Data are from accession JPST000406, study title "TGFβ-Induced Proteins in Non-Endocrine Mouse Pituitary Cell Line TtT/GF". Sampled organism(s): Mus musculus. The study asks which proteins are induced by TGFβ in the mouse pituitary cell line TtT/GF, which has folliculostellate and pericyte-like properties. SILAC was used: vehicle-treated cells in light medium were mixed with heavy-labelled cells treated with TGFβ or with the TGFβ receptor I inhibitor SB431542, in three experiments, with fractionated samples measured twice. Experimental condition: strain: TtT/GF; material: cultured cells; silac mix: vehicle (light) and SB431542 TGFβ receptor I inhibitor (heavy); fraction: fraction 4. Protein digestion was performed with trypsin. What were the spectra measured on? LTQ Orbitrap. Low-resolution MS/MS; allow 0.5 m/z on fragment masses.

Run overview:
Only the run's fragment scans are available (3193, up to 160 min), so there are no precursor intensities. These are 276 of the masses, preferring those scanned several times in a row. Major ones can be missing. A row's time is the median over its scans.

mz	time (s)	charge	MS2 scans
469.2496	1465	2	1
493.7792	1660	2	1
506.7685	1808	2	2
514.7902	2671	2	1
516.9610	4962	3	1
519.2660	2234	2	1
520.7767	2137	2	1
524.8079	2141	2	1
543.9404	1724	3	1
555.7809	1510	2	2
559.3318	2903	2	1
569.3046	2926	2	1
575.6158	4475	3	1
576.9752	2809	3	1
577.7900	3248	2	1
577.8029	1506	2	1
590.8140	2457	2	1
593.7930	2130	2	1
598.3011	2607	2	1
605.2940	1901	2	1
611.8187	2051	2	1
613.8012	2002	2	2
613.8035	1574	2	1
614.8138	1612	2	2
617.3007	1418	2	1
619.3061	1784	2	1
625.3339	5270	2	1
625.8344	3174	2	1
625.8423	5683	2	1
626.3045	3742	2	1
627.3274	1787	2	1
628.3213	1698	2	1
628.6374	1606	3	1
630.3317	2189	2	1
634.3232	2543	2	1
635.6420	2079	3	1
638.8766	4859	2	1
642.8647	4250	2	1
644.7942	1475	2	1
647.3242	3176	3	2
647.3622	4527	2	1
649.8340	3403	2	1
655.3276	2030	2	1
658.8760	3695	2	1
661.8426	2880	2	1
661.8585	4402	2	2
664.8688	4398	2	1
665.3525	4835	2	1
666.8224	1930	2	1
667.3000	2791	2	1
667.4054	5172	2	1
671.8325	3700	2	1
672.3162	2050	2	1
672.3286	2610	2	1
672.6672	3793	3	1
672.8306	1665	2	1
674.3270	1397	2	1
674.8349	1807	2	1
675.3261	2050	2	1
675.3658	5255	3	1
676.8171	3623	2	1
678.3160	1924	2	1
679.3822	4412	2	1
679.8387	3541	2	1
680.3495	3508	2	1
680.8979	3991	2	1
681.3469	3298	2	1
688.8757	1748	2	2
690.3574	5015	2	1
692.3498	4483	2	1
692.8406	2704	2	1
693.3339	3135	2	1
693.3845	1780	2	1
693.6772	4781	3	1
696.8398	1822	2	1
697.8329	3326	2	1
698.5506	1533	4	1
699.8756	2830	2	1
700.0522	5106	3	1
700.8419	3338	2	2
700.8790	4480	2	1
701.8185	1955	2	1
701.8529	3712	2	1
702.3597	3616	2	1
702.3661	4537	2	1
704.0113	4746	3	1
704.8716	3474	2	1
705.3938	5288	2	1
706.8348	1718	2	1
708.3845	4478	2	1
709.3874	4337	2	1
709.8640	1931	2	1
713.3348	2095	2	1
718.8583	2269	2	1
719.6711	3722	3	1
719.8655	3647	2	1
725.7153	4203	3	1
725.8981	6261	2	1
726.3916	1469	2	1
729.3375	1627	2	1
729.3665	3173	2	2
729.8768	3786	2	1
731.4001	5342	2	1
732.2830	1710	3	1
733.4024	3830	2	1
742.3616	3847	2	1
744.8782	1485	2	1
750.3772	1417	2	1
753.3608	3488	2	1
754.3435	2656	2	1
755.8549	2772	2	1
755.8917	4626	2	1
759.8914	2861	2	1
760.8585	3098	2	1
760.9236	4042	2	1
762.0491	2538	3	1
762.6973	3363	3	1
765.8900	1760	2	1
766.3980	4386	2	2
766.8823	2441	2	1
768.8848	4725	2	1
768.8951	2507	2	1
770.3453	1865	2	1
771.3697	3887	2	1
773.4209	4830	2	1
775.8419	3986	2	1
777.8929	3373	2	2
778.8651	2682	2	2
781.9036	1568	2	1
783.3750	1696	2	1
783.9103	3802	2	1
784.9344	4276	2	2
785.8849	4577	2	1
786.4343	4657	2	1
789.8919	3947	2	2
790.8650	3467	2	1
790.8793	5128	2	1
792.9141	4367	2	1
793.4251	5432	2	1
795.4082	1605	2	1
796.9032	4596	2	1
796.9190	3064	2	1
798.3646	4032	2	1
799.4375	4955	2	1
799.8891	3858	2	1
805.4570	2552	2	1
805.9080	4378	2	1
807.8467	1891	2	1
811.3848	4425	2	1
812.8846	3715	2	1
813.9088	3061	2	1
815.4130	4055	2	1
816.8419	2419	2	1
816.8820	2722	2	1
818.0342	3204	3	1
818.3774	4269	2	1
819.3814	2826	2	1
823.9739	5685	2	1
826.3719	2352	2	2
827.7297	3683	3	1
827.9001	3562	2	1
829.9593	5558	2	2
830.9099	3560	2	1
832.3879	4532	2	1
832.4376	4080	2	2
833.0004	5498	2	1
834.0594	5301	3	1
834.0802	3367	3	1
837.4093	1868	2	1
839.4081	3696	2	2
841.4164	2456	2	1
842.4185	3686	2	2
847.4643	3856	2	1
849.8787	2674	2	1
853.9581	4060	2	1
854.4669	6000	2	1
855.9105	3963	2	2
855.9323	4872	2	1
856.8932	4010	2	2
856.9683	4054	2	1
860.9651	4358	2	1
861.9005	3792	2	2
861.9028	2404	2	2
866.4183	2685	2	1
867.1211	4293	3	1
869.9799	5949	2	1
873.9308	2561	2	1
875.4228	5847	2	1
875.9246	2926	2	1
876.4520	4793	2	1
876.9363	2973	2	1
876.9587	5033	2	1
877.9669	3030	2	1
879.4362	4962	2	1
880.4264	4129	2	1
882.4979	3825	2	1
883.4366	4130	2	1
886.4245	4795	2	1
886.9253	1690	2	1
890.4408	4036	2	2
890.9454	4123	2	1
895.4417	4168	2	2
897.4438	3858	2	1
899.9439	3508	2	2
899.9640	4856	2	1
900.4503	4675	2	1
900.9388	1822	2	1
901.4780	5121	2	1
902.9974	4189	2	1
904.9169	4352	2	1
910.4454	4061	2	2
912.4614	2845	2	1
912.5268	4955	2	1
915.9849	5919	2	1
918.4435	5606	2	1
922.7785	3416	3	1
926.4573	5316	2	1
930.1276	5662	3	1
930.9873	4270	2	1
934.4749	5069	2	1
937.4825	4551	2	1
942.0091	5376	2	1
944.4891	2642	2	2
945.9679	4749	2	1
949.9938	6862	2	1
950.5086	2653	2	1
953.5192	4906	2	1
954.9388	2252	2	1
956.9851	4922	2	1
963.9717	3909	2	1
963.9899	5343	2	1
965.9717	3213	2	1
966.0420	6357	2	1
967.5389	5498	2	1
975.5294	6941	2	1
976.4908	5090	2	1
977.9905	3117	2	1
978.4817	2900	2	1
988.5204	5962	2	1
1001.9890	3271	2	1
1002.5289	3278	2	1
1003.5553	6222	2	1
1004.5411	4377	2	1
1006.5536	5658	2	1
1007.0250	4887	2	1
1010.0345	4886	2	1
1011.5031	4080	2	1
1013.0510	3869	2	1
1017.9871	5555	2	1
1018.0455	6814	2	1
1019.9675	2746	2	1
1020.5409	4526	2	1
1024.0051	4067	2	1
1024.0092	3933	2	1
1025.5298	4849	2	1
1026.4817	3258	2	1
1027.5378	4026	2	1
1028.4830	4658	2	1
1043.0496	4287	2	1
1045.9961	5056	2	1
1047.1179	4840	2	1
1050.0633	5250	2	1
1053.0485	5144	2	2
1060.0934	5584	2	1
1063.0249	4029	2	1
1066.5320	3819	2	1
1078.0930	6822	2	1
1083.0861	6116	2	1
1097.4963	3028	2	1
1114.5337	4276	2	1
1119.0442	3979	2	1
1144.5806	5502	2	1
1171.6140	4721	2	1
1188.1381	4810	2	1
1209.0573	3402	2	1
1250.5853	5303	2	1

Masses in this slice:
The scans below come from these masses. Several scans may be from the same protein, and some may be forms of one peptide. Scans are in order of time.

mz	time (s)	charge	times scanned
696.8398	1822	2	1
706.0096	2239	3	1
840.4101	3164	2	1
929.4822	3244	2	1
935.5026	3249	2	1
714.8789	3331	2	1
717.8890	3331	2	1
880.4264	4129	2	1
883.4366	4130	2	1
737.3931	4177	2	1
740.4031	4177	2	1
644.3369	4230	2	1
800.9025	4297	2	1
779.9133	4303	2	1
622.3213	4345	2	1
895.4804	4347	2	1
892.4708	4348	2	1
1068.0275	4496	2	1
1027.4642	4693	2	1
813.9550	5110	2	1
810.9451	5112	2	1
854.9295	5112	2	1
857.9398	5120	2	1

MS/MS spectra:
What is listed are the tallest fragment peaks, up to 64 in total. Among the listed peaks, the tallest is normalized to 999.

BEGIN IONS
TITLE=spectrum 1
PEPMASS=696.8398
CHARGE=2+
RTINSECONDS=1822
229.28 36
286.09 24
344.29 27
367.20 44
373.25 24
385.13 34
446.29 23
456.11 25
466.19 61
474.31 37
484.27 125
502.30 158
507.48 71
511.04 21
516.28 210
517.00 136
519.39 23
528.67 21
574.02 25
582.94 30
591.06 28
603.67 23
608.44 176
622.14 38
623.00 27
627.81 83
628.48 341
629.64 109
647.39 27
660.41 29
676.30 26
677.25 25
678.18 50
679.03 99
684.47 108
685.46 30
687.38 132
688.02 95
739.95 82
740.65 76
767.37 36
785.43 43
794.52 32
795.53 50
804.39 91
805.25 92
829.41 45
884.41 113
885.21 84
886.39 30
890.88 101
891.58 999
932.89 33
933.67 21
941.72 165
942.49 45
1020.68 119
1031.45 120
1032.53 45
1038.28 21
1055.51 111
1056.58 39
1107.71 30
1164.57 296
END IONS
Plausible peptides:
* VEGSEPSVTYYR[Label:13C(6)] - 99%
Source protein: Cytochrome b5 type B (Cyb5b, Q9CQX2)
Interpreted peaks: y7 at 891.58, y10 at 1164.57, y4 at 608.44, b5 at 502.30, b5-18 at 484.27, y8 at 1020.68, precursor-18^2 at 688.02, y3 at 507.48, b8 at 785.43, a5 at 474.31, b8-18 at 767.37, b2 at 229.28, y6 at 794.52, y10^2 at 582.94, y9 at 1107.71, y2 at 344.29, y11^2 at 647.39, b3 at 286.09, b4 at 373.25, y7^2 at 446.29, y8^2 at 511.04

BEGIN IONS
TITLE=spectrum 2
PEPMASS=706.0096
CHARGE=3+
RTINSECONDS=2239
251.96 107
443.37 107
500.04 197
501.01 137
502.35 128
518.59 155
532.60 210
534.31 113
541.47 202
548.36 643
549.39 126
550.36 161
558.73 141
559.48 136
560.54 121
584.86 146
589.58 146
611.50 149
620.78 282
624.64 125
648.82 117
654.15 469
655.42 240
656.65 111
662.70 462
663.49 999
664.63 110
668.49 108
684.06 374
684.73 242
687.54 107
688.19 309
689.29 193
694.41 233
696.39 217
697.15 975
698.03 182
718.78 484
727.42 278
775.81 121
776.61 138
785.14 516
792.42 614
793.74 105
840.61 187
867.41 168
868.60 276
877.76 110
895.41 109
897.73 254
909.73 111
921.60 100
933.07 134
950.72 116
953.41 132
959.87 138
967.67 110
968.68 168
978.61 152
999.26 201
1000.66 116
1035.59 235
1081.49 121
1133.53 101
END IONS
Plausible peptides:
* ILHVNGFNGEGGEEDPQAAR[Label:13C(6)] - 99%
Source protein: Guanine nucleotide-binding protein G(s) subunit alpha isoforms XLas (Gnas, Q6R0H7)
Interpreted peaks: y6 at 663.49, y5 at 548.36, y7 at 792.42, b15^2 at 785.14, b13-18^2 at 654.15, b14^2 at 727.42, b17^2 at 897.73, y10 at 1035.59, b10^2 at 541.47, b19^2 at 968.68, y10^2 at 518.59, y9 at 978.61, y12^2 at 611.50, b5-18 at 559.48, b18^2 at 933.07, y5 13C at 549.39, b10 at 1081.49, y6 13C at 664.63, b8 at 895.41, y13^2 or y19^3 at 668.49, y8 at 921.60

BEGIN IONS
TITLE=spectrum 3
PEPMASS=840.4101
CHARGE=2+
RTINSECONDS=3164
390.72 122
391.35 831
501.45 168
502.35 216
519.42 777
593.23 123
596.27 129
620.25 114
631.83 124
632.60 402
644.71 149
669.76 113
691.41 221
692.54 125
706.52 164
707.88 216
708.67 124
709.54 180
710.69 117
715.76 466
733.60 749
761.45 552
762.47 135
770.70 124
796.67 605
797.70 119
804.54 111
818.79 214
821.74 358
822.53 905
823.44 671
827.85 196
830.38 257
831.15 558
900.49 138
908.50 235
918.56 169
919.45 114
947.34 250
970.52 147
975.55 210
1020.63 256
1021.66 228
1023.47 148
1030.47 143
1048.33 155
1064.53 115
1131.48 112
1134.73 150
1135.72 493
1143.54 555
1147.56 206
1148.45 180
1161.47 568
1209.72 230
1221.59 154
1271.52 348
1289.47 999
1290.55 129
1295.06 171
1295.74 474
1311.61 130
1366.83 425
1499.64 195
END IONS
Plausible peptides:
* SPEAC[Carbamidomethyl]C[Carbamidomethyl]ELTLQPLR[Label:13C(6)] - 99%
Source protein: Uroporphyrinogen decarboxylase (Urod, P70697)
Interpreted peaks: b11 at 1289.47, y3 at 391.35, y4 at 519.42, y6 at 733.60, b10 at 1161.47, precursor-18^2 at 831.15, b10-18 at 1143.54, y9 at 1135.72, y10 at 1295.74, y11 at 1366.83, y5 at 632.60, b11-18 at 1271.52, b8 at 947.34, y4-17 at 502.35, y8 at 975.55, b13 at 1499.64, y4-18 at 501.45, b9 at 1048.33, b9-18 at 1030.47, b11 13C at 1290.55

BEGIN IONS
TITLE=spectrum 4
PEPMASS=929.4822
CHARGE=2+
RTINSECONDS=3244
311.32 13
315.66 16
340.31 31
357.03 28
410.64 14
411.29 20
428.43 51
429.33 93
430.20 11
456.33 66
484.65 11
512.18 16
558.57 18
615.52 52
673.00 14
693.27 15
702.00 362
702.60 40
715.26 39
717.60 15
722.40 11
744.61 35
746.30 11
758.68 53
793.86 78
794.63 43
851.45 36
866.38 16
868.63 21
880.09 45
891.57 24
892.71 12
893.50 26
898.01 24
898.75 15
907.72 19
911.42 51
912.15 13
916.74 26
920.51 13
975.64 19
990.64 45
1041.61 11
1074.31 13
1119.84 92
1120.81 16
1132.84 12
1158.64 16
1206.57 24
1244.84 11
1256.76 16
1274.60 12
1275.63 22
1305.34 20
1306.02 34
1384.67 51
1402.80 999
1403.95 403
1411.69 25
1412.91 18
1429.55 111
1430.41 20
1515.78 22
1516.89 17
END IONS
Plausible peptides:
* VGDAIPSVEVFEGEPGKK - 99%
Source protein: Peroxiredoxin-5, mitochondrial (Prdx5, P99029)
Interpreted peaks: y13 at 1402.80, y13 13C at 1403.95, y13^2 at 702.00, b14 at 1429.55, y4 at 429.33, y10 at 1119.84, b5 at 456.33, y14^2 at 758.68, y6 at 615.52, a5 at 428.43, y13-18 at 1384.67, y17^2 at 880.09, y9 at 990.64, y7 at 744.61, b14-18 at 1411.69, y8 at 891.57, y14 at 1515.78, b9 at 868.63, b14 13C at 1430.41, y4-18 at 411.29, y14 13C at 1516.89, y10 13C at 1120.81, y8 13C at 892.71, y4 13C at 430.20

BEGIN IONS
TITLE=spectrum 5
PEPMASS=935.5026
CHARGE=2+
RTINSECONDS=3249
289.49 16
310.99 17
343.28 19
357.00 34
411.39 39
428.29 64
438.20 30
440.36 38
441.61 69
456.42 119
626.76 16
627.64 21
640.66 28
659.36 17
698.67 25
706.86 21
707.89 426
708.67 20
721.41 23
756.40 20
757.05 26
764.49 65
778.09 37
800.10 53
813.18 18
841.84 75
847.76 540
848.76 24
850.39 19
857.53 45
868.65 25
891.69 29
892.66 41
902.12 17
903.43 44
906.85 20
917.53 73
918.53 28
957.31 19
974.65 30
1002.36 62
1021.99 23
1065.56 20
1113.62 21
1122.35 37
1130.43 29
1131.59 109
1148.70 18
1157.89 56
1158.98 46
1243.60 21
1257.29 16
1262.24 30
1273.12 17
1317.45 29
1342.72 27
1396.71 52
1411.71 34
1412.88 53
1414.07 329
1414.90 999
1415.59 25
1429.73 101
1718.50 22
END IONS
Against scan 4, the neutral mass is about 12.04 Da heavier. The peaks in common include scan 4's b5, b9 and b14. Shifted by that mass: scan 4's y6 to 627.64, y7 to 756.40, y8 to 903.43, y10 to 1131.59, y13 to 1414.90.
Plausible peptides:
* VGDAIPSVEVFEGEPGK[Label:13C(6)]K[Label:13C(6)] - 99%
Source protein: Peroxiredoxin-5, mitochondrial (Prdx5, P99029)
Interpreted peaks: y13 at 1414.90, y13^2 at 707.89, b5 at 456.42, y10 at 1131.59, b14 at 1429.73, y14^2 at 764.49, a5 at 428.29, y15^2 at 800.10, y13-18 at 1396.71, y16^2 at 857.53, y8 at 903.43, b14-18 at 1411.71, b5-18 at 438.20, b9 at 868.65, b8-18 at 721.41, y10-18 at 1113.62, b12 at 1243.60, y6 at 627.64, y7 at 756.40, b4 at 343.28, b9-18 at 850.39

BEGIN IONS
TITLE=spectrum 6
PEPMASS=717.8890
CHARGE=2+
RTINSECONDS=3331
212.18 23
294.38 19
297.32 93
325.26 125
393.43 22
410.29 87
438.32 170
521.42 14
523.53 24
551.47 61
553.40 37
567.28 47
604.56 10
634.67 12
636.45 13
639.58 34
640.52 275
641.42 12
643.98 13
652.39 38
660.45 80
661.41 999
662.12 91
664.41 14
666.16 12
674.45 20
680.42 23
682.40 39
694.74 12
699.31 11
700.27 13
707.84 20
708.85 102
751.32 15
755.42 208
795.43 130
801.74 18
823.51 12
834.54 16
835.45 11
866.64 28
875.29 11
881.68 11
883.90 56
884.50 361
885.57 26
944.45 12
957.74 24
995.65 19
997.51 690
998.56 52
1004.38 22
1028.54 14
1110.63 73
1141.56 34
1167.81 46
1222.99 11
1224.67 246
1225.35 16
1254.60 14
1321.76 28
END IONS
Plausible peptides:
* IPGGIIEDSC[Carbamidomethyl]VLR[Label:13C(6)] - 99%
Source protein: T-complex protein 1 subunit gamma (Cct3, P80318)
Interpreted peaks: y12^2 at 661.41, y8 at 997.51, y7 at 884.50, y5 at 640.52, y11 at 1224.67, y6 at 755.42, b5 at 438.32, b8 at 795.43, b4 at 325.26, precursor-18^2 at 708.85, a4 at 297.32, a5 at 410.29, y9 at 1110.63, b6 at 551.47, y8 13C at 998.56, y10 at 1167.81, y4 at 553.40, b11 at 1141.56, y12 at 1321.76, y7 13C at 885.57, b7 at 680.42, y3 at 393.43, y5 13C at 641.42

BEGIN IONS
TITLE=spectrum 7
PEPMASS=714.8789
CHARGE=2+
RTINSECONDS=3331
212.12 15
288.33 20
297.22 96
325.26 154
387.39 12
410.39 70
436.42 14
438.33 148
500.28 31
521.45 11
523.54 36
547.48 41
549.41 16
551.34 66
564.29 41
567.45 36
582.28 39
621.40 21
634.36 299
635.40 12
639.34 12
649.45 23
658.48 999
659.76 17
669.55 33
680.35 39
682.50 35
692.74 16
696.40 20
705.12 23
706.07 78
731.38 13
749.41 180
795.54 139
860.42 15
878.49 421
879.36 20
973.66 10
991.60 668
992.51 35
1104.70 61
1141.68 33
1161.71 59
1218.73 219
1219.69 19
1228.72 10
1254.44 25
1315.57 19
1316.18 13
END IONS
Relative to scan 6, this peptide measures about 6.02 Da lighter. Shared peaks include that scan's b4, b5, b6, b7, b8 and b11. Shifted by that mass: scan 6's y3 to 387.39, y4 to 547.48, y5 to 634.36, y6 to 749.41, y7 to 878.49.
Plausible peptides:
* IPGGIIEDSC[Carbamidomethyl]VLR - 99%
Source protein: T-complex protein 1 subunit gamma (Cct3, P80318)
Interpreted peaks: y12^2 at 658.48, y8 at 991.60, y7 at 878.49, y5 at 634.36, y11 at 1218.73, y6 at 749.41, b4 at 325.26, b5 at 438.33, b8 at 795.54, a4 at 297.22, precursor-18^2 at 706.07, a5 at 410.39, b6 at 551.34, y9 at 1104.70, y10 at 1161.71, y4 at 547.48, b7 at 680.35, a6 at 523.54, y8 13C at 992.51, b11 at 1141.68, y12-18^2 at 649.45, y7 13C at 879.36, y2 at 288.33, y11 13C at 1219.69, y3 at 387.39, y5 13C at 635.40

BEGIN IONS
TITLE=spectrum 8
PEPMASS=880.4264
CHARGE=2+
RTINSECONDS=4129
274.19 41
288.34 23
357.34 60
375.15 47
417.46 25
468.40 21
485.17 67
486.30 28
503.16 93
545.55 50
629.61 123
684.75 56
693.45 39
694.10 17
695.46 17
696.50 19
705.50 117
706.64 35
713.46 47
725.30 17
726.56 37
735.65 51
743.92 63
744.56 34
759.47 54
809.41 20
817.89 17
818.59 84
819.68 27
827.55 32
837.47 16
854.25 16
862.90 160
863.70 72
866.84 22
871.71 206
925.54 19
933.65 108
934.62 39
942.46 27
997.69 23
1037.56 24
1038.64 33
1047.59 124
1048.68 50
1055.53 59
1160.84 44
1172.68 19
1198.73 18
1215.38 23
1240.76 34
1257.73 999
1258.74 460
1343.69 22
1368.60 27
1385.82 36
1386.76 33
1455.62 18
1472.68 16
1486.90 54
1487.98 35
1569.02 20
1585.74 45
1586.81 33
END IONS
Plausible peptides:
* C[Carbamidomethyl]LTQPLNDLC[Carbamidomethyl]QELR - 99%
Source protein: Retinoic acid early-inducible protein 1-epsilon (Raet1e, Q9CZQ6)
Interpreted peaks: y10 at 1257.73, y10 13C at 1258.74, precursor-18^2 at 871.71, y8 at 1047.59, y10^2 at 629.61, y5 at 705.50, y7 at 933.65, b4 at 503.16, y6 at 818.59, b4-18 at 485.17, y12^2 at 743.92, b3-18 at 357.34, b9 at 1055.53, y12 at 1486.90, y4 at 545.55, y8 13C at 1048.68, b6 at 713.46, b3 at 375.15, b13 at 1585.74, y9 at 1160.84, b2 at 274.19, y7 13C at 934.62, y11^2 at 693.45, y11 at 1385.82, y5 13C at 706.64, y12 13C at 1487.98, y10-17 at 1240.76, y11 13C at 1386.76, b13 13C at 1586.81, b9-17 at 1038.64, b7 at 827.55, y6 13C at 819.68, b8 at 942.46, y3 at 417.46, b9-18 at 1037.56, y2 at 288.34, b11 at 1343.69, b7-18 at 809.41, b6-17 at 696.50, b8-17 at 925.54, b6-18 at 695.46, b12 at 1472.68

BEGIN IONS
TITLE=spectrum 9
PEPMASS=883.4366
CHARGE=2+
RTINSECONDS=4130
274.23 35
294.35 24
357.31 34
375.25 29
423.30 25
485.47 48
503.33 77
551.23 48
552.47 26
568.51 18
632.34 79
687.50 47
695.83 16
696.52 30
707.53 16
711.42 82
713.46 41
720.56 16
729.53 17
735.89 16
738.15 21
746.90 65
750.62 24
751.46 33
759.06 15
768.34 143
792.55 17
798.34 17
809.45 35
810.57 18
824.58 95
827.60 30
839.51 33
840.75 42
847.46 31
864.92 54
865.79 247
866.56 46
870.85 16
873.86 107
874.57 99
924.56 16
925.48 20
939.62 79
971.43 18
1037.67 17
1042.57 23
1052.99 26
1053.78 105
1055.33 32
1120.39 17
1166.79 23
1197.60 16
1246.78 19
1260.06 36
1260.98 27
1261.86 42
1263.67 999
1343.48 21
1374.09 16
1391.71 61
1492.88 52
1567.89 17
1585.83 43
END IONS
Against scan 8, this peptide measures about 6.02 Da heavier. The peaks in common include that scan's b2, b3, b4, b6, b7 and b13. Shifted by that mass: that scan's y2 to 294.35, y3 to 423.30, y5 to 711.42, y6 to 824.58, y7 to 939.62.
Plausible peptides:
* C[Carbamidomethyl]LTQPLNDLC[Carbamidomethyl]QELR[Label:13C(6)] - 99%
Source protein: Retinoic acid early-inducible protein 1-epsilon (Raet1e, Q9CZQ6)
Interpreted peaks: y10 at 1263.67, y8 at 1053.78, precursor-18^2 at 874.57, y6 at 824.58, y5 at 711.42, y7 at 939.62, y10^2 at 632.34, b4 at 503.33, y12^2 at 746.90, y11 at 1391.71, y12 at 1492.88, y11-18^2 at 687.50, b13 at 1585.83, b6 at 713.46, b7-18 at 809.45, b2 at 274.23, b3-18 at 357.31, b7 at 827.60, b3 at 375.25, y3 at 423.30, y2 at 294.35, y9 at 1166.79, b8-17 at 925.48, b8-18 at 924.56, b10-18 at 1197.60

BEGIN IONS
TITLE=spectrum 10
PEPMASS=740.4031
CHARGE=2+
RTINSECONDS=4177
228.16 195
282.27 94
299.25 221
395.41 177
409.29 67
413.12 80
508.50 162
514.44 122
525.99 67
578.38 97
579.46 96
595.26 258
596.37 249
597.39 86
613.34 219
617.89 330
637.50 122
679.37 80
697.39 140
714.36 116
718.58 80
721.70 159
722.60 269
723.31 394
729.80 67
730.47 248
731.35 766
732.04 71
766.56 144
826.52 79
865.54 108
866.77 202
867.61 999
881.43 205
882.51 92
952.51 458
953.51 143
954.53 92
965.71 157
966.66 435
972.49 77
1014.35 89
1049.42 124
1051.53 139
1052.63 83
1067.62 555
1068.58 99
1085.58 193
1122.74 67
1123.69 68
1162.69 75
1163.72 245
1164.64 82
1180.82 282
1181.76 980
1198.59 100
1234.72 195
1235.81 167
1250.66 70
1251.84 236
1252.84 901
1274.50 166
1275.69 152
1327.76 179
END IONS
Plausible peptides:
* NLANTVTEEILEK[Label:13C(6)] - 99%
Source protein: Heterogeneous nuclear ribonucleoprotein Q (Syncrip, Q7TMK9)
Interpreted peaks: y7 at 867.61, y10 at 1181.76, y11 at 1252.84, precursor-18^2 at 731.35, y9 at 1067.62, y8 at 966.66, y11-18^2 at 617.89, b11-18 at 1180.82, b6-18 at 595.26, y10-18 at 1163.72, b3 at 299.25, b6 at 613.34, b2 at 228.16, y11-18 at 1234.72, b10 at 1085.58, b12 at 1327.76, y3 at 395.41, y11-18 13C at 1235.81, y4 at 508.50, y6 at 766.56, b7-17 at 697.39, b5 at 514.44, y5 at 637.50, b7 at 714.36, b11 at 1198.59, y2 or b3-17 at 282.27, y10-18 13C at 1164.64, b4 at 413.12, b8-17 at 826.52, b9 at 972.49

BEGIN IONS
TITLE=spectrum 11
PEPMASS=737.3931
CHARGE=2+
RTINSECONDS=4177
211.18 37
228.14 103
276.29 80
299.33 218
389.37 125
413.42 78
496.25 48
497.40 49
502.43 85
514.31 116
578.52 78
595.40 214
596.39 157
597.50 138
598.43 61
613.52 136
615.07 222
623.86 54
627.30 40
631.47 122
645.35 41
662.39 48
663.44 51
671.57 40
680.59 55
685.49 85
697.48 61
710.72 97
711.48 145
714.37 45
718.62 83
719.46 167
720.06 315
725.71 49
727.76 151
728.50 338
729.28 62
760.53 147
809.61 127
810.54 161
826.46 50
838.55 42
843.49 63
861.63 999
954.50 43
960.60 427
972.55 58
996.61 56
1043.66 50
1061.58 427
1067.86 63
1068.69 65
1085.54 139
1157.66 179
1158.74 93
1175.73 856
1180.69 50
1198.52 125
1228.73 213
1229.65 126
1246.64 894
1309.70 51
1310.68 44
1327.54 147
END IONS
Compared with scan 10, this peptide measures about 6.02 Da lighter. The peaks in common include scan 10's b3, b4, b5, b7, b9, b10, b11 and b12. Shifted by that mass: scan 10's y3 to 389.37, y4 to 502.43, y5 to 631.47, y6 to 760.53, y7 to 861.63.
Plausible peptides:
* NLANTVTEEILEK - 99%
Source protein: Heterogeneous nuclear ribonucleoprotein Q (Syncrip, Q7TMK9)
Interpreted peaks: y7 at 861.63, y11 at 1246.64, y10 at 1175.73, y8 at 960.60, y9 at 1061.58, precursor-18^2 at 728.50, y11-18^2 at 615.07, b3 at 299.33, b6-18 at 595.40, y11-18 at 1228.73, y10-18 at 1157.66, y6 at 760.53, b12 at 1327.54, b10 at 1085.54, b6 or y5-18 at 613.52, y11-18 13C at 1229.65, b11 at 1198.52, y3 at 389.37, y5 at 631.47, b5 at 514.31, b2 at 228.14, y10-18 13C at 1158.74, y4 at 502.43, y2 at 276.29, b4 at 413.42, b10-17 at 1068.69, b7-17 at 697.48, b9 at 972.55, y12^2 at 680.59, y11^2 at 623.86, b12-18 at 1309.70, b8-17 at 826.46, y9-18 at 1043.66, b11-18 at 1180.69, b5-17 at 497.40, b5-18 at 496.25, b7 at 714.37, b9-18 at 954.50, b2-17 at 211.18

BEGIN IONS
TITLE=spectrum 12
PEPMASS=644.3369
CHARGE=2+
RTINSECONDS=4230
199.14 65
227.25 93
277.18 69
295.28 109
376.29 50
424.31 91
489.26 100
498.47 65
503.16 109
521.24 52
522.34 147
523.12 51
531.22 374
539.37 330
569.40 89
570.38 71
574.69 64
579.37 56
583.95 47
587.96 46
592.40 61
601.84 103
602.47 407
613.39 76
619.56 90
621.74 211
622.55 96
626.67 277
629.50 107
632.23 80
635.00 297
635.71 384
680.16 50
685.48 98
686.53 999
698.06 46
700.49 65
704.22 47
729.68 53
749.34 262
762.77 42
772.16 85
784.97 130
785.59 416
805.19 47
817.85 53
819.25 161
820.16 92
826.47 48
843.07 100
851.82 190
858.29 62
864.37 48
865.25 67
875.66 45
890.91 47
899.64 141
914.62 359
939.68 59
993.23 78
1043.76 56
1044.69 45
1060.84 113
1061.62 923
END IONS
Plausible peptides:
* ILFEVFDENR[Label:13C(6)] - 95%
Source protein: E3 ubiquitin-protein ligase NEDD4 (Nedd4, P46935) (or a close relative)
Interpreted peaks: y5 at 686.53, y8 at 1061.62, y6 at 785.59, b5 at 602.47, precursor-18^2 at 635.71, y8^2 at 531.22, y7 at 914.62, y4 at 539.37, b6 at 749.34, y4-17 or y8-18^2 at 522.34, y2 at 295.28, b4 at 503.16, b2 at 227.25, y3 at 424.31, y2-18 at 277.18, a2 at 199.14, b7 at 864.37, y9^2 at 587.96

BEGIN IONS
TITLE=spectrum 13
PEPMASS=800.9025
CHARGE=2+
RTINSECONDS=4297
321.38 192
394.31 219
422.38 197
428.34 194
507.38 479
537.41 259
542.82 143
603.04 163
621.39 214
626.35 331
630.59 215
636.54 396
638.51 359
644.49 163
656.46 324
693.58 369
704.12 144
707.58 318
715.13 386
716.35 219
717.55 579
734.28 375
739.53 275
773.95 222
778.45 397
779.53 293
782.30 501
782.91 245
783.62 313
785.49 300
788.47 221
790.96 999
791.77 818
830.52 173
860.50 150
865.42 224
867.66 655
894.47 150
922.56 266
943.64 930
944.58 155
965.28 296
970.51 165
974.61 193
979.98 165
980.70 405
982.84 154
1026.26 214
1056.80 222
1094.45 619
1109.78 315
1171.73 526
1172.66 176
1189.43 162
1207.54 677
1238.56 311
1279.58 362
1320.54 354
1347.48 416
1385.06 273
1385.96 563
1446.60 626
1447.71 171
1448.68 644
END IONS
Plausible peptides:
* SQFEELC[Carbamidomethyl]AELLQK[Label:13C(6)] - 99%
Source protein: Heat shock protein 105 kDa (Hsph1, Q61699)
Interpreted peaks: b10 at 1207.54, y7 at 867.66, b12 at 1448.68, b9 at 1094.45, y11 at 1385.96, y4 at 507.38, y8 at 980.70, y5 at 636.54, b6 at 734.28, y11^2 at 693.58, b11 at 1320.54, y6 at 707.58, y9 at 1109.78, y10 at 1238.56, b8 at 965.28, y3 at 394.31, b5 at 621.39, b10-18 at 1189.43, b7 at 894.47

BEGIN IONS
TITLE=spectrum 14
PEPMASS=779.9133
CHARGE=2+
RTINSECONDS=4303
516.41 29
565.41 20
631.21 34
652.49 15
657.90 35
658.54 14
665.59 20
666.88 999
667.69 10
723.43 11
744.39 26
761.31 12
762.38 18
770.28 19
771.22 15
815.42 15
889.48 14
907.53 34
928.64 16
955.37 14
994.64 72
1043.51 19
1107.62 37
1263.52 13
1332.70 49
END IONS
Plausible peptides:
* LLPQLSYLDGYDR[Label:13C(6)] - 99%
Source protein: Acidic leucine-rich nuclear phosphoprotein 32 family member B (Anp32b, Q9EST5)
Interpreted peaks: y11^2 at 666.88, y8 at 994.64, y11 at 1332.70, y9 at 1107.62, y11-18^2 at 657.90, y5 at 631.21, y7 at 907.53, y4 at 516.41, y6 at 744.39, b8 at 928.64, b6 at 652.49

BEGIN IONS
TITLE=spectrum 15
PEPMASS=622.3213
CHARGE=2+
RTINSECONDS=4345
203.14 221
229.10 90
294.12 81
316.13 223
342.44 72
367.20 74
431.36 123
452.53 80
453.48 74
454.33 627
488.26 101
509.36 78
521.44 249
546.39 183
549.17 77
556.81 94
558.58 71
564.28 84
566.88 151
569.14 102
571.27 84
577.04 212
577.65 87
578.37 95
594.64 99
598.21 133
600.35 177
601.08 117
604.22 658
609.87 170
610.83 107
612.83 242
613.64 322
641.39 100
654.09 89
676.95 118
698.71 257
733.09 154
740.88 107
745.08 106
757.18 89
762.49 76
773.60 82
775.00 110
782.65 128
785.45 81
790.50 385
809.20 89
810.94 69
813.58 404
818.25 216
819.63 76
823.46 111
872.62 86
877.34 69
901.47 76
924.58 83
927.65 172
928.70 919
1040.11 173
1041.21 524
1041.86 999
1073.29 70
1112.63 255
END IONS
Plausible peptides:
* MALDDMISTLK[Label:13C(6)] - 99%
Source protein: T-complex protein 1 subunit gamma (Cct3, P80318)
Interpreted peaks: y9 at 1041.86, y8 at 928.70, y4 at 454.33, y7 at 813.58, b7 at 790.50, precursor-18^2 at 613.64, y6 at 698.71, y10 at 1112.63, y9^2 at 521.44, b3 at 316.13, b2 at 203.14, b5 at 546.39, b4 at 431.36, a7 at 762.49, y3 at 367.20, b8 at 877.34

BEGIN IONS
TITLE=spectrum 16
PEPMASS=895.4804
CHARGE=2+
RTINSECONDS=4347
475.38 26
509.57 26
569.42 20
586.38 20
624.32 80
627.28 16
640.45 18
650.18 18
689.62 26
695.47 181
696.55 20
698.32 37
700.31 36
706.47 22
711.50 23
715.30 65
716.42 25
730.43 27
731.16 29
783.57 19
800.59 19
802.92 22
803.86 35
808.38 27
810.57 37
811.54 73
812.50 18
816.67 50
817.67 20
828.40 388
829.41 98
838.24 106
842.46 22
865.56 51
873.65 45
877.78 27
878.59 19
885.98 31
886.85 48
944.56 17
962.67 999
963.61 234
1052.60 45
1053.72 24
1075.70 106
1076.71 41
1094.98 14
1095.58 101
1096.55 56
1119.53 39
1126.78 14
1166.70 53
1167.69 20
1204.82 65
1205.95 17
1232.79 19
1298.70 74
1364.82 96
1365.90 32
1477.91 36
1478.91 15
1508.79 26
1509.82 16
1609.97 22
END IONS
Plausible peptides:
* ALQIC[Carbamidomethyl]ELPGLADQVTR[Label:13C(6)] - 99%
Source protein: Mitochondrial antiviral-signaling protein (Mavs, Q8VCF0)
Interpreted peaks: y9 at 962.67, b7 at 828.40, y9 13C at 963.61, y6 at 695.47, y10 at 1075.70, b10 at 1095.58, b7 13C at 829.41, y12 at 1364.82, y5 at 624.32, b7-17 at 811.54, b6 at 715.30, y11 at 1204.82, b10 13C at 1096.55, b11 at 1166.70, y8 at 865.56, y10 13C at 1076.71, b7-18 at 810.57, b6-17 at 698.32, y13 at 1477.91, y12 13C at 1365.90, y7 at 808.38, y4 at 509.57, b14 at 1508.79, b6 13C at 716.42, b15 at 1609.97, b5 at 586.38, y6 13C at 696.55, b5-17 at 569.42, b11 13C at 1167.69, b7-17 13C at 812.50, y11 13C at 1205.95, b14 13C at 1509.82, y13 13C at 1478.91

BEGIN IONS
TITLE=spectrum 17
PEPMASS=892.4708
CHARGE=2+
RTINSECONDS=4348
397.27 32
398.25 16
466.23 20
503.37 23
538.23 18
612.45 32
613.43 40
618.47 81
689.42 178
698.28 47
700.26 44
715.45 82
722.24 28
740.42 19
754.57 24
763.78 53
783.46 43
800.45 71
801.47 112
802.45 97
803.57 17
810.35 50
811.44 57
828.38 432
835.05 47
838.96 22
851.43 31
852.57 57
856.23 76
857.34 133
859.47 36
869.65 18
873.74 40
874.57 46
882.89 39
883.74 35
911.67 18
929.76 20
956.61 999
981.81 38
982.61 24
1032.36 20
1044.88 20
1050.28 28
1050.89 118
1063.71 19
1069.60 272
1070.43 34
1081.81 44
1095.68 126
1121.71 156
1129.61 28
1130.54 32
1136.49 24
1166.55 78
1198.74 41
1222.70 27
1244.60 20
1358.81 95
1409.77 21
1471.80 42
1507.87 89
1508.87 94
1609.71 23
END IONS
Relative to scan 16, this peptide measures about 6.02 Da lighter. The peaks in common include that scan's b6, b7, b10, b11, b14 and b15. Shifted by that mass: scan 16's y4 to 503.37, y5 to 618.47, y6 to 689.42, y8 to 859.47, y9 to 956.61.
Plausible peptides:
* ALQIC[Carbamidomethyl]ELPGLADQVTR - 99%
Source protein: Mitochondrial antiviral-signaling protein (Mavs, Q8VCF0)
Interpreted peaks: y9 at 956.61, b7 at 828.38, y10 at 1069.60, y6 at 689.42, y15^2 at 857.34, b10 at 1095.68, y12 at 1358.81, b14 at 1508.87, b6 at 715.45, y5 at 618.47, b11 at 1166.55, b7-17 at 811.44, b6-17 at 698.28, y13 at 1471.80, y11 at 1198.74, y8 at 859.47, y10 13C at 1070.43, b15 at 1609.71, y4 at 503.37, b13 at 1409.77

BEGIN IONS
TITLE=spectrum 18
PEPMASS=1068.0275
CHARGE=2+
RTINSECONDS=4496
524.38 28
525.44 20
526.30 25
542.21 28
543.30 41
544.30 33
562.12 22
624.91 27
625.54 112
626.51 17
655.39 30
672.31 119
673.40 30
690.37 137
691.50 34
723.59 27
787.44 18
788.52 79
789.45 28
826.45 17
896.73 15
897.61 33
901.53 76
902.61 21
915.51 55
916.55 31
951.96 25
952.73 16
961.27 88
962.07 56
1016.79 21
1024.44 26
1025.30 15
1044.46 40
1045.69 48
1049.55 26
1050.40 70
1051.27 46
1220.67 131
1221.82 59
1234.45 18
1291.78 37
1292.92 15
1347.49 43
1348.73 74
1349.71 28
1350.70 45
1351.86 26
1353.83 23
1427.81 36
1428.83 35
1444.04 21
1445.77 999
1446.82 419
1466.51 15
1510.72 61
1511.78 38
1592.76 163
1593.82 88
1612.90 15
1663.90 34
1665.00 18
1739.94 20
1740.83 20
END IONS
Plausible peptides:
* TLQEAFPGAFGDLYTQNTR[Label:13C(6)] - 99%
Source protein: Glypican-1 (Gpc1, Q9QZF2)
Interpreted peaks: y13 at 1445.77, y13 13C at 1446.82, y14 at 1592.76, b6 at 690.37, y10 at 1220.67, b6-18 at 672.31, y5 at 625.54, y17^2 at 961.27, y6 at 788.52, y7 at 901.53, y12 at 1348.73, b14 at 1510.72, y10 13C at 1221.82, b9 at 915.51, b10-17 at 1045.69, b5 at 543.30, b14 13C at 1511.78, y11 at 1291.78, y13-18 at 1427.81, y13-18 13C at 1428.83, b6 13C at 691.50, y15 at 1663.90, b9 13C at 916.55, y12 13C at 1349.71, y4 at 524.38, y6 13C at 789.45, y13^2 at 723.59, b5-17 at 526.30, y7 13C at 902.61, b16 13C at 1740.83, b16 at 1739.94, y15 13C at 1665.00, b7 at 787.44, b8-18 at 826.45, y5 13C at 626.51, y11 13C at 1292.92

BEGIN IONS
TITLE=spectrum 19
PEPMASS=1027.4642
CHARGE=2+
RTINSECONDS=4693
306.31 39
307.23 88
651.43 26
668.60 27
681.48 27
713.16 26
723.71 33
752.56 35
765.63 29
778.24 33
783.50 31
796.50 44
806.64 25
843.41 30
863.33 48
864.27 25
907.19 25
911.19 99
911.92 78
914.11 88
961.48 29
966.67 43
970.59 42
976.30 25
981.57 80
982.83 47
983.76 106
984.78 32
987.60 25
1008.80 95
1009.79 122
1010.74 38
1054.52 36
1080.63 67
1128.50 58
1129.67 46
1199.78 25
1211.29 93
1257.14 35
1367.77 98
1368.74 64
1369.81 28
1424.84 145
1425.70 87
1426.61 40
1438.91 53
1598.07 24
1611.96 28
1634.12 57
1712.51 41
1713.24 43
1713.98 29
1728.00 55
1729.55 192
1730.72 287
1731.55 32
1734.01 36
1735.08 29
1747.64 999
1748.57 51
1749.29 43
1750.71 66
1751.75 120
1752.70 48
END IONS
Plausible peptides:
* NPDGTMNLMNWEC[Carbamidomethyl]AIPGK[Label:13C(6)] - 90%
Source protein: SUMO-conjugating enzyme UBC9 (Ube2i, P63280)
Interpreted peaks: b15 at 1747.64, b15-17 at 1730.72, b15-18 at 1729.55, y10 at 1211.29, y3 at 307.23, y9 at 1080.63, y15 at 1728.00, y12 at 1438.91, b15 13C at 1748.57, y8 at 966.67, y17^2 at 970.59, b15-17 13C at 1731.55, b8 at 843.41, y6 at 651.43

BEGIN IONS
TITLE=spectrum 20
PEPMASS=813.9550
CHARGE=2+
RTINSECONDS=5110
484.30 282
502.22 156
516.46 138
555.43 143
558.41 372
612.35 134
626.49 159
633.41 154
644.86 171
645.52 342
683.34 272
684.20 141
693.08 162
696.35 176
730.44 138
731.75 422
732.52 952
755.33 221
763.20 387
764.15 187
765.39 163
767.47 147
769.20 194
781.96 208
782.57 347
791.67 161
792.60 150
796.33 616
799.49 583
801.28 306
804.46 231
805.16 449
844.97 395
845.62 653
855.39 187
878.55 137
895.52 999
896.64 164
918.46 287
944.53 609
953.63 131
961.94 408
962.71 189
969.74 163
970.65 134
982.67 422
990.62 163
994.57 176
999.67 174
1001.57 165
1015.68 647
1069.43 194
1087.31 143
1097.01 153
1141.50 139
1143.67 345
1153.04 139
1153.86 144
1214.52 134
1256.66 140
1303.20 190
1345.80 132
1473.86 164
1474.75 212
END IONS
Plausible peptides:
* LEQLQAVLSSYLEK[Label:13C(6)] - 99%
Source protein: WD repeat-containing protein 18 (Wdr18, Q4VBE8)
Interpreted peaks: b8 at 895.52, y6 at 732.52, y7 at 845.62, y9 at 1015.68, y8 at 944.53, precursor-18^2 at 805.16, b9 at 982.67, y4 at 558.41, b7 at 782.57, y10 at 1143.67, y5 at 645.52, b4 at 484.30, b6 at 683.34, b13 at 1474.75, b10 at 1069.43, b8 13C at 896.64, y12^2 at 693.08, b6 13C at 684.20, y11 at 1256.66, b8-17 at 878.55, b5 at 612.35, b12 at 1345.80

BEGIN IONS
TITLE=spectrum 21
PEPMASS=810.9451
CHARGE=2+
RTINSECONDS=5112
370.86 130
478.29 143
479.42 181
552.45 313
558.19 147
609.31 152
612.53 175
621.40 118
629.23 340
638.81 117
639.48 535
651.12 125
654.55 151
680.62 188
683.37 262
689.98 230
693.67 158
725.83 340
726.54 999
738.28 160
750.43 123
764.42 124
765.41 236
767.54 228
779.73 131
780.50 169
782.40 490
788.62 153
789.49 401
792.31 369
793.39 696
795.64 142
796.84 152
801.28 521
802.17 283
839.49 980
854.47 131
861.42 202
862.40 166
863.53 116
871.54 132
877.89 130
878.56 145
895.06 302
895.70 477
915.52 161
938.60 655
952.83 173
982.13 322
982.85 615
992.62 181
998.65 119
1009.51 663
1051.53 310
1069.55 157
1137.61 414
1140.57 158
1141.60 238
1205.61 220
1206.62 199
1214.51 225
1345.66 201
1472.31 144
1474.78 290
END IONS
Against scan 20, the neutral mass is about 6.02 Da lighter. Shared peaks include that scan's b5, b6, b7, b8, b10, b12 and b13. Shifted by that mass: scan 20's y4 to 552.45, y5 to 639.48, y6 to 726.54, y7 to 839.49, y8 to 938.60.
Plausible peptides:
* LEQLQAVLSSYLEK - 99%
Source protein: WD repeat-containing protein 18 (Wdr18, Q4VBE8)
Interpreted peaks: y6 at 726.54, y7 at 839.49, y9 at 1009.51, y8 at 938.60, y5 at 639.48, b7 at 782.40, b8 at 895.70, y10 at 1137.61, y4 at 552.45, b10-18 at 1051.53, b13 at 1474.78, b6 at 683.37, b7-17 at 765.41, y12^2 at 689.98, b12 at 1345.66, y9-17 at 992.62, b5 at 612.53, b10 at 1069.55, b8-17 at 878.56, b7-18 at 764.42, y5-18 at 621.40

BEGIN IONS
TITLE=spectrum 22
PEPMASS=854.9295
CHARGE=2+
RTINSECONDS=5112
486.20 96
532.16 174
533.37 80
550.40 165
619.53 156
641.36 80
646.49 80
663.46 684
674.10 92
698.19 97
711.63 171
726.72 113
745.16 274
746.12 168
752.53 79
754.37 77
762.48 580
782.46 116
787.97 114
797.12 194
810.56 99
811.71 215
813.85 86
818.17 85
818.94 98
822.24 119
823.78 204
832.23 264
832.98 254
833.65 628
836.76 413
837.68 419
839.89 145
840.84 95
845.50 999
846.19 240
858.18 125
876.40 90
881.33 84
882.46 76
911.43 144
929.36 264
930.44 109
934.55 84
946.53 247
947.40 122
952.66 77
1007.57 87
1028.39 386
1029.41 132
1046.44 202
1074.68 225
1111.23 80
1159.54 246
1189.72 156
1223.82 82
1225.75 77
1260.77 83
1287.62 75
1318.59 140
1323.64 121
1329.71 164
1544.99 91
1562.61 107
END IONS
Plausible peptides:
* EFNEDGALAVLQQFK - 99%
Source protein: Heterogeneous nuclear ribonucleoprotein Q (Syncrip, Q7TMK9)
Interpreted peaks: precursor-18^2 at 845.50, y5 at 663.46, y7 at 833.65, y6 at 762.48, b10-18 at 1028.39, b9-18 at 929.36, y8 at 946.53, b11 at 1159.54, y10 at 1074.68, b10 at 1046.44, y4 at 550.40, y11 at 1189.72, y12 at 1318.59, b10-18 13C at 1029.41, b14 at 1562.61, b8 at 876.40, y5-17 at 646.49, b12 at 1287.62

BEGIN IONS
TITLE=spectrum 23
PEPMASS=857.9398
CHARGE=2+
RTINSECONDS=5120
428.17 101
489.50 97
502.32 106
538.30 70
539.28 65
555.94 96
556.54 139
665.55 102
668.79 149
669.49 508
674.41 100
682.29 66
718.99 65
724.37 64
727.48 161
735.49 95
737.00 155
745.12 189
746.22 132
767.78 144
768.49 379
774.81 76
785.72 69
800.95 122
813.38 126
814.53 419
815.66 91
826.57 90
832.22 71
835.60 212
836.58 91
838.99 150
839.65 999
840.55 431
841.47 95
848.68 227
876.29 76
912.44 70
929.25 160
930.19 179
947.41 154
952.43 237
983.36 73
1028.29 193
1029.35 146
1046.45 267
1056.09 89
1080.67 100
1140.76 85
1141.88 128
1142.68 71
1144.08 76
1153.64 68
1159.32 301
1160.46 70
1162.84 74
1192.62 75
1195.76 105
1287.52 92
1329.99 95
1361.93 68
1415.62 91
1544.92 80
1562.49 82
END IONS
Compared with scan 22, the neutral mass is about 6.02 Da heavier. Shared peaks include scan 22's b8, b10, b11 and b12. Moved by the same mass: scan 22's y4 to 556.54, y5 to 669.49, y6 to 768.49, y7 to 839.65, y8 to 952.43.
Plausible peptides:
* EFNEDGALAVLQQFK[Label:13C(6)] - 99%
Source protein: Heterogeneous nuclear ribonucleoprotein Q (Syncrip, Q7TMK9)
Interpreted peaks: y7 at 839.65, y5 at 669.49, y7 13C at 840.55, y6 at 768.49, b11 at 1159.32, b10 at 1046.45, y8 at 952.43, b9 at 947.41, y4 at 556.54, b4-18 at 502.32, y11 at 1195.76, y3 at 428.17, b6-18 at 674.41, y10 at 1080.67, b12 at 1287.52, b13 at 1415.62, b14-18 at 1544.92, b8 at 876.29, y4-18 at 538.30, b11 13C at 1160.46

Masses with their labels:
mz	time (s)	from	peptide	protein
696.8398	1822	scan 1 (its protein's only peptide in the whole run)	VEGSEPSVTYYR[Label:13C(6)]	Cyb5b (rests on one peptide)
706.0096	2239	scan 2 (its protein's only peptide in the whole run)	ILHVNGFNGEGGEEDPQAAR[Label:13C(6)]	Gnas (rests on one peptide)
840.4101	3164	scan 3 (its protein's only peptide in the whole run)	SPEAC[Carbamidomethyl]C[Carbamidomethyl]ELTLQPLR[Label:13C(6)]	Urod (rests on one peptide)
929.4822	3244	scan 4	VGDAIPSVEVFEGEPGKK	Prdx5
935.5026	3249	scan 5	VGDAIPSVEVFEGEPGK[Label:13C(6)]K[Label:13C(6)]	Prdx5
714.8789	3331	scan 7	IPGGIIEDSC[Carbamidomethyl]VLR	Cct3
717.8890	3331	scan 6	IPGGIIEDSC[Carbamidomethyl]VLR[Label:13C(6)]	Cct3
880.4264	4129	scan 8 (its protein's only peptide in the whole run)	C[Carbamidomethyl]LTQPLNDLC[Carbamidomethyl]QELR	Raet1e (rests on one peptide)
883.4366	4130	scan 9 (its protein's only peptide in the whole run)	C[Carbamidomethyl]LTQPLNDLC[Carbamidomethyl]QELR[Label:13C(6)]	Raet1e (rests on one peptide)
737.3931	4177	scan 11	NLANTVTEEILEK	Syncrip
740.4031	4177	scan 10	NLANTVTEEILEK[Label:13C(6)]	Syncrip
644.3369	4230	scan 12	ILFEVFDENR[Label:13C(6)]	Nedd4 (or a close relative)
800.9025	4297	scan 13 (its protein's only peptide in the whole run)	SQFEELC[Carbamidomethyl]AELLQK[Label:13C(6)]	Hsph1 (rests on one peptide)
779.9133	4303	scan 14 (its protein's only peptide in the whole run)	LLPQLSYLDGYDR[Label:13C(6)]	Anp32b (rests on one peptide)
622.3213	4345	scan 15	MALDDMISTLK[Label:13C(6)]	Cct3
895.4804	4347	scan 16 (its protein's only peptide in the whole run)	ALQIC[Carbamidomethyl]ELPGLADQVTR[Label:13C(6)]	Mavs (rests on one peptide)
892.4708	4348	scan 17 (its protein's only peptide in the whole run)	ALQIC[Carbamidomethyl]ELPGLADQVTR	Mavs (rests on one peptide)
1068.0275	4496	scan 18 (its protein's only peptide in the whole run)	TLQEAFPGAFGDLYTQNTR[Label:13C(6)]	Gpc1 (rests on one peptide)
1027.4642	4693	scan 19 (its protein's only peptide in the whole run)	NPDGTMNLMNWEC[Carbamidomethyl]AIPGK[Label:13C(6)]	Ube2i (rests on one peptide)
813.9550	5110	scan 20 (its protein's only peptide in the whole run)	LEQLQAVLSSYLEK[Label:13C(6)]	Wdr18 (rests on one peptide)
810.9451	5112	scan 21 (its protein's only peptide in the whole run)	LEQLQAVLSSYLEK	Wdr18 (rests on one peptide)
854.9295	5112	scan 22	EFNEDGALAVLQQFK	Syncrip
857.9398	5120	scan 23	EFNEDGALAVLQQFK[Label:13C(6)]	Syncrip

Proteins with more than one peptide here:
- Scans 6, 7 and 15: 2 peptides of T-complex protein 1 subunit gamma (Cct3, P80318). These scans cover residues 128-138 and 204-216 of its 545 residues.
- Scans 10, 11, 22 and 23: 2 peptides of Heterogeneous nuclear ribonucleoprotein Q (Syncrip, Q7TMK9). These scans cover residues 67-81 and 344-356 of its 623 residues.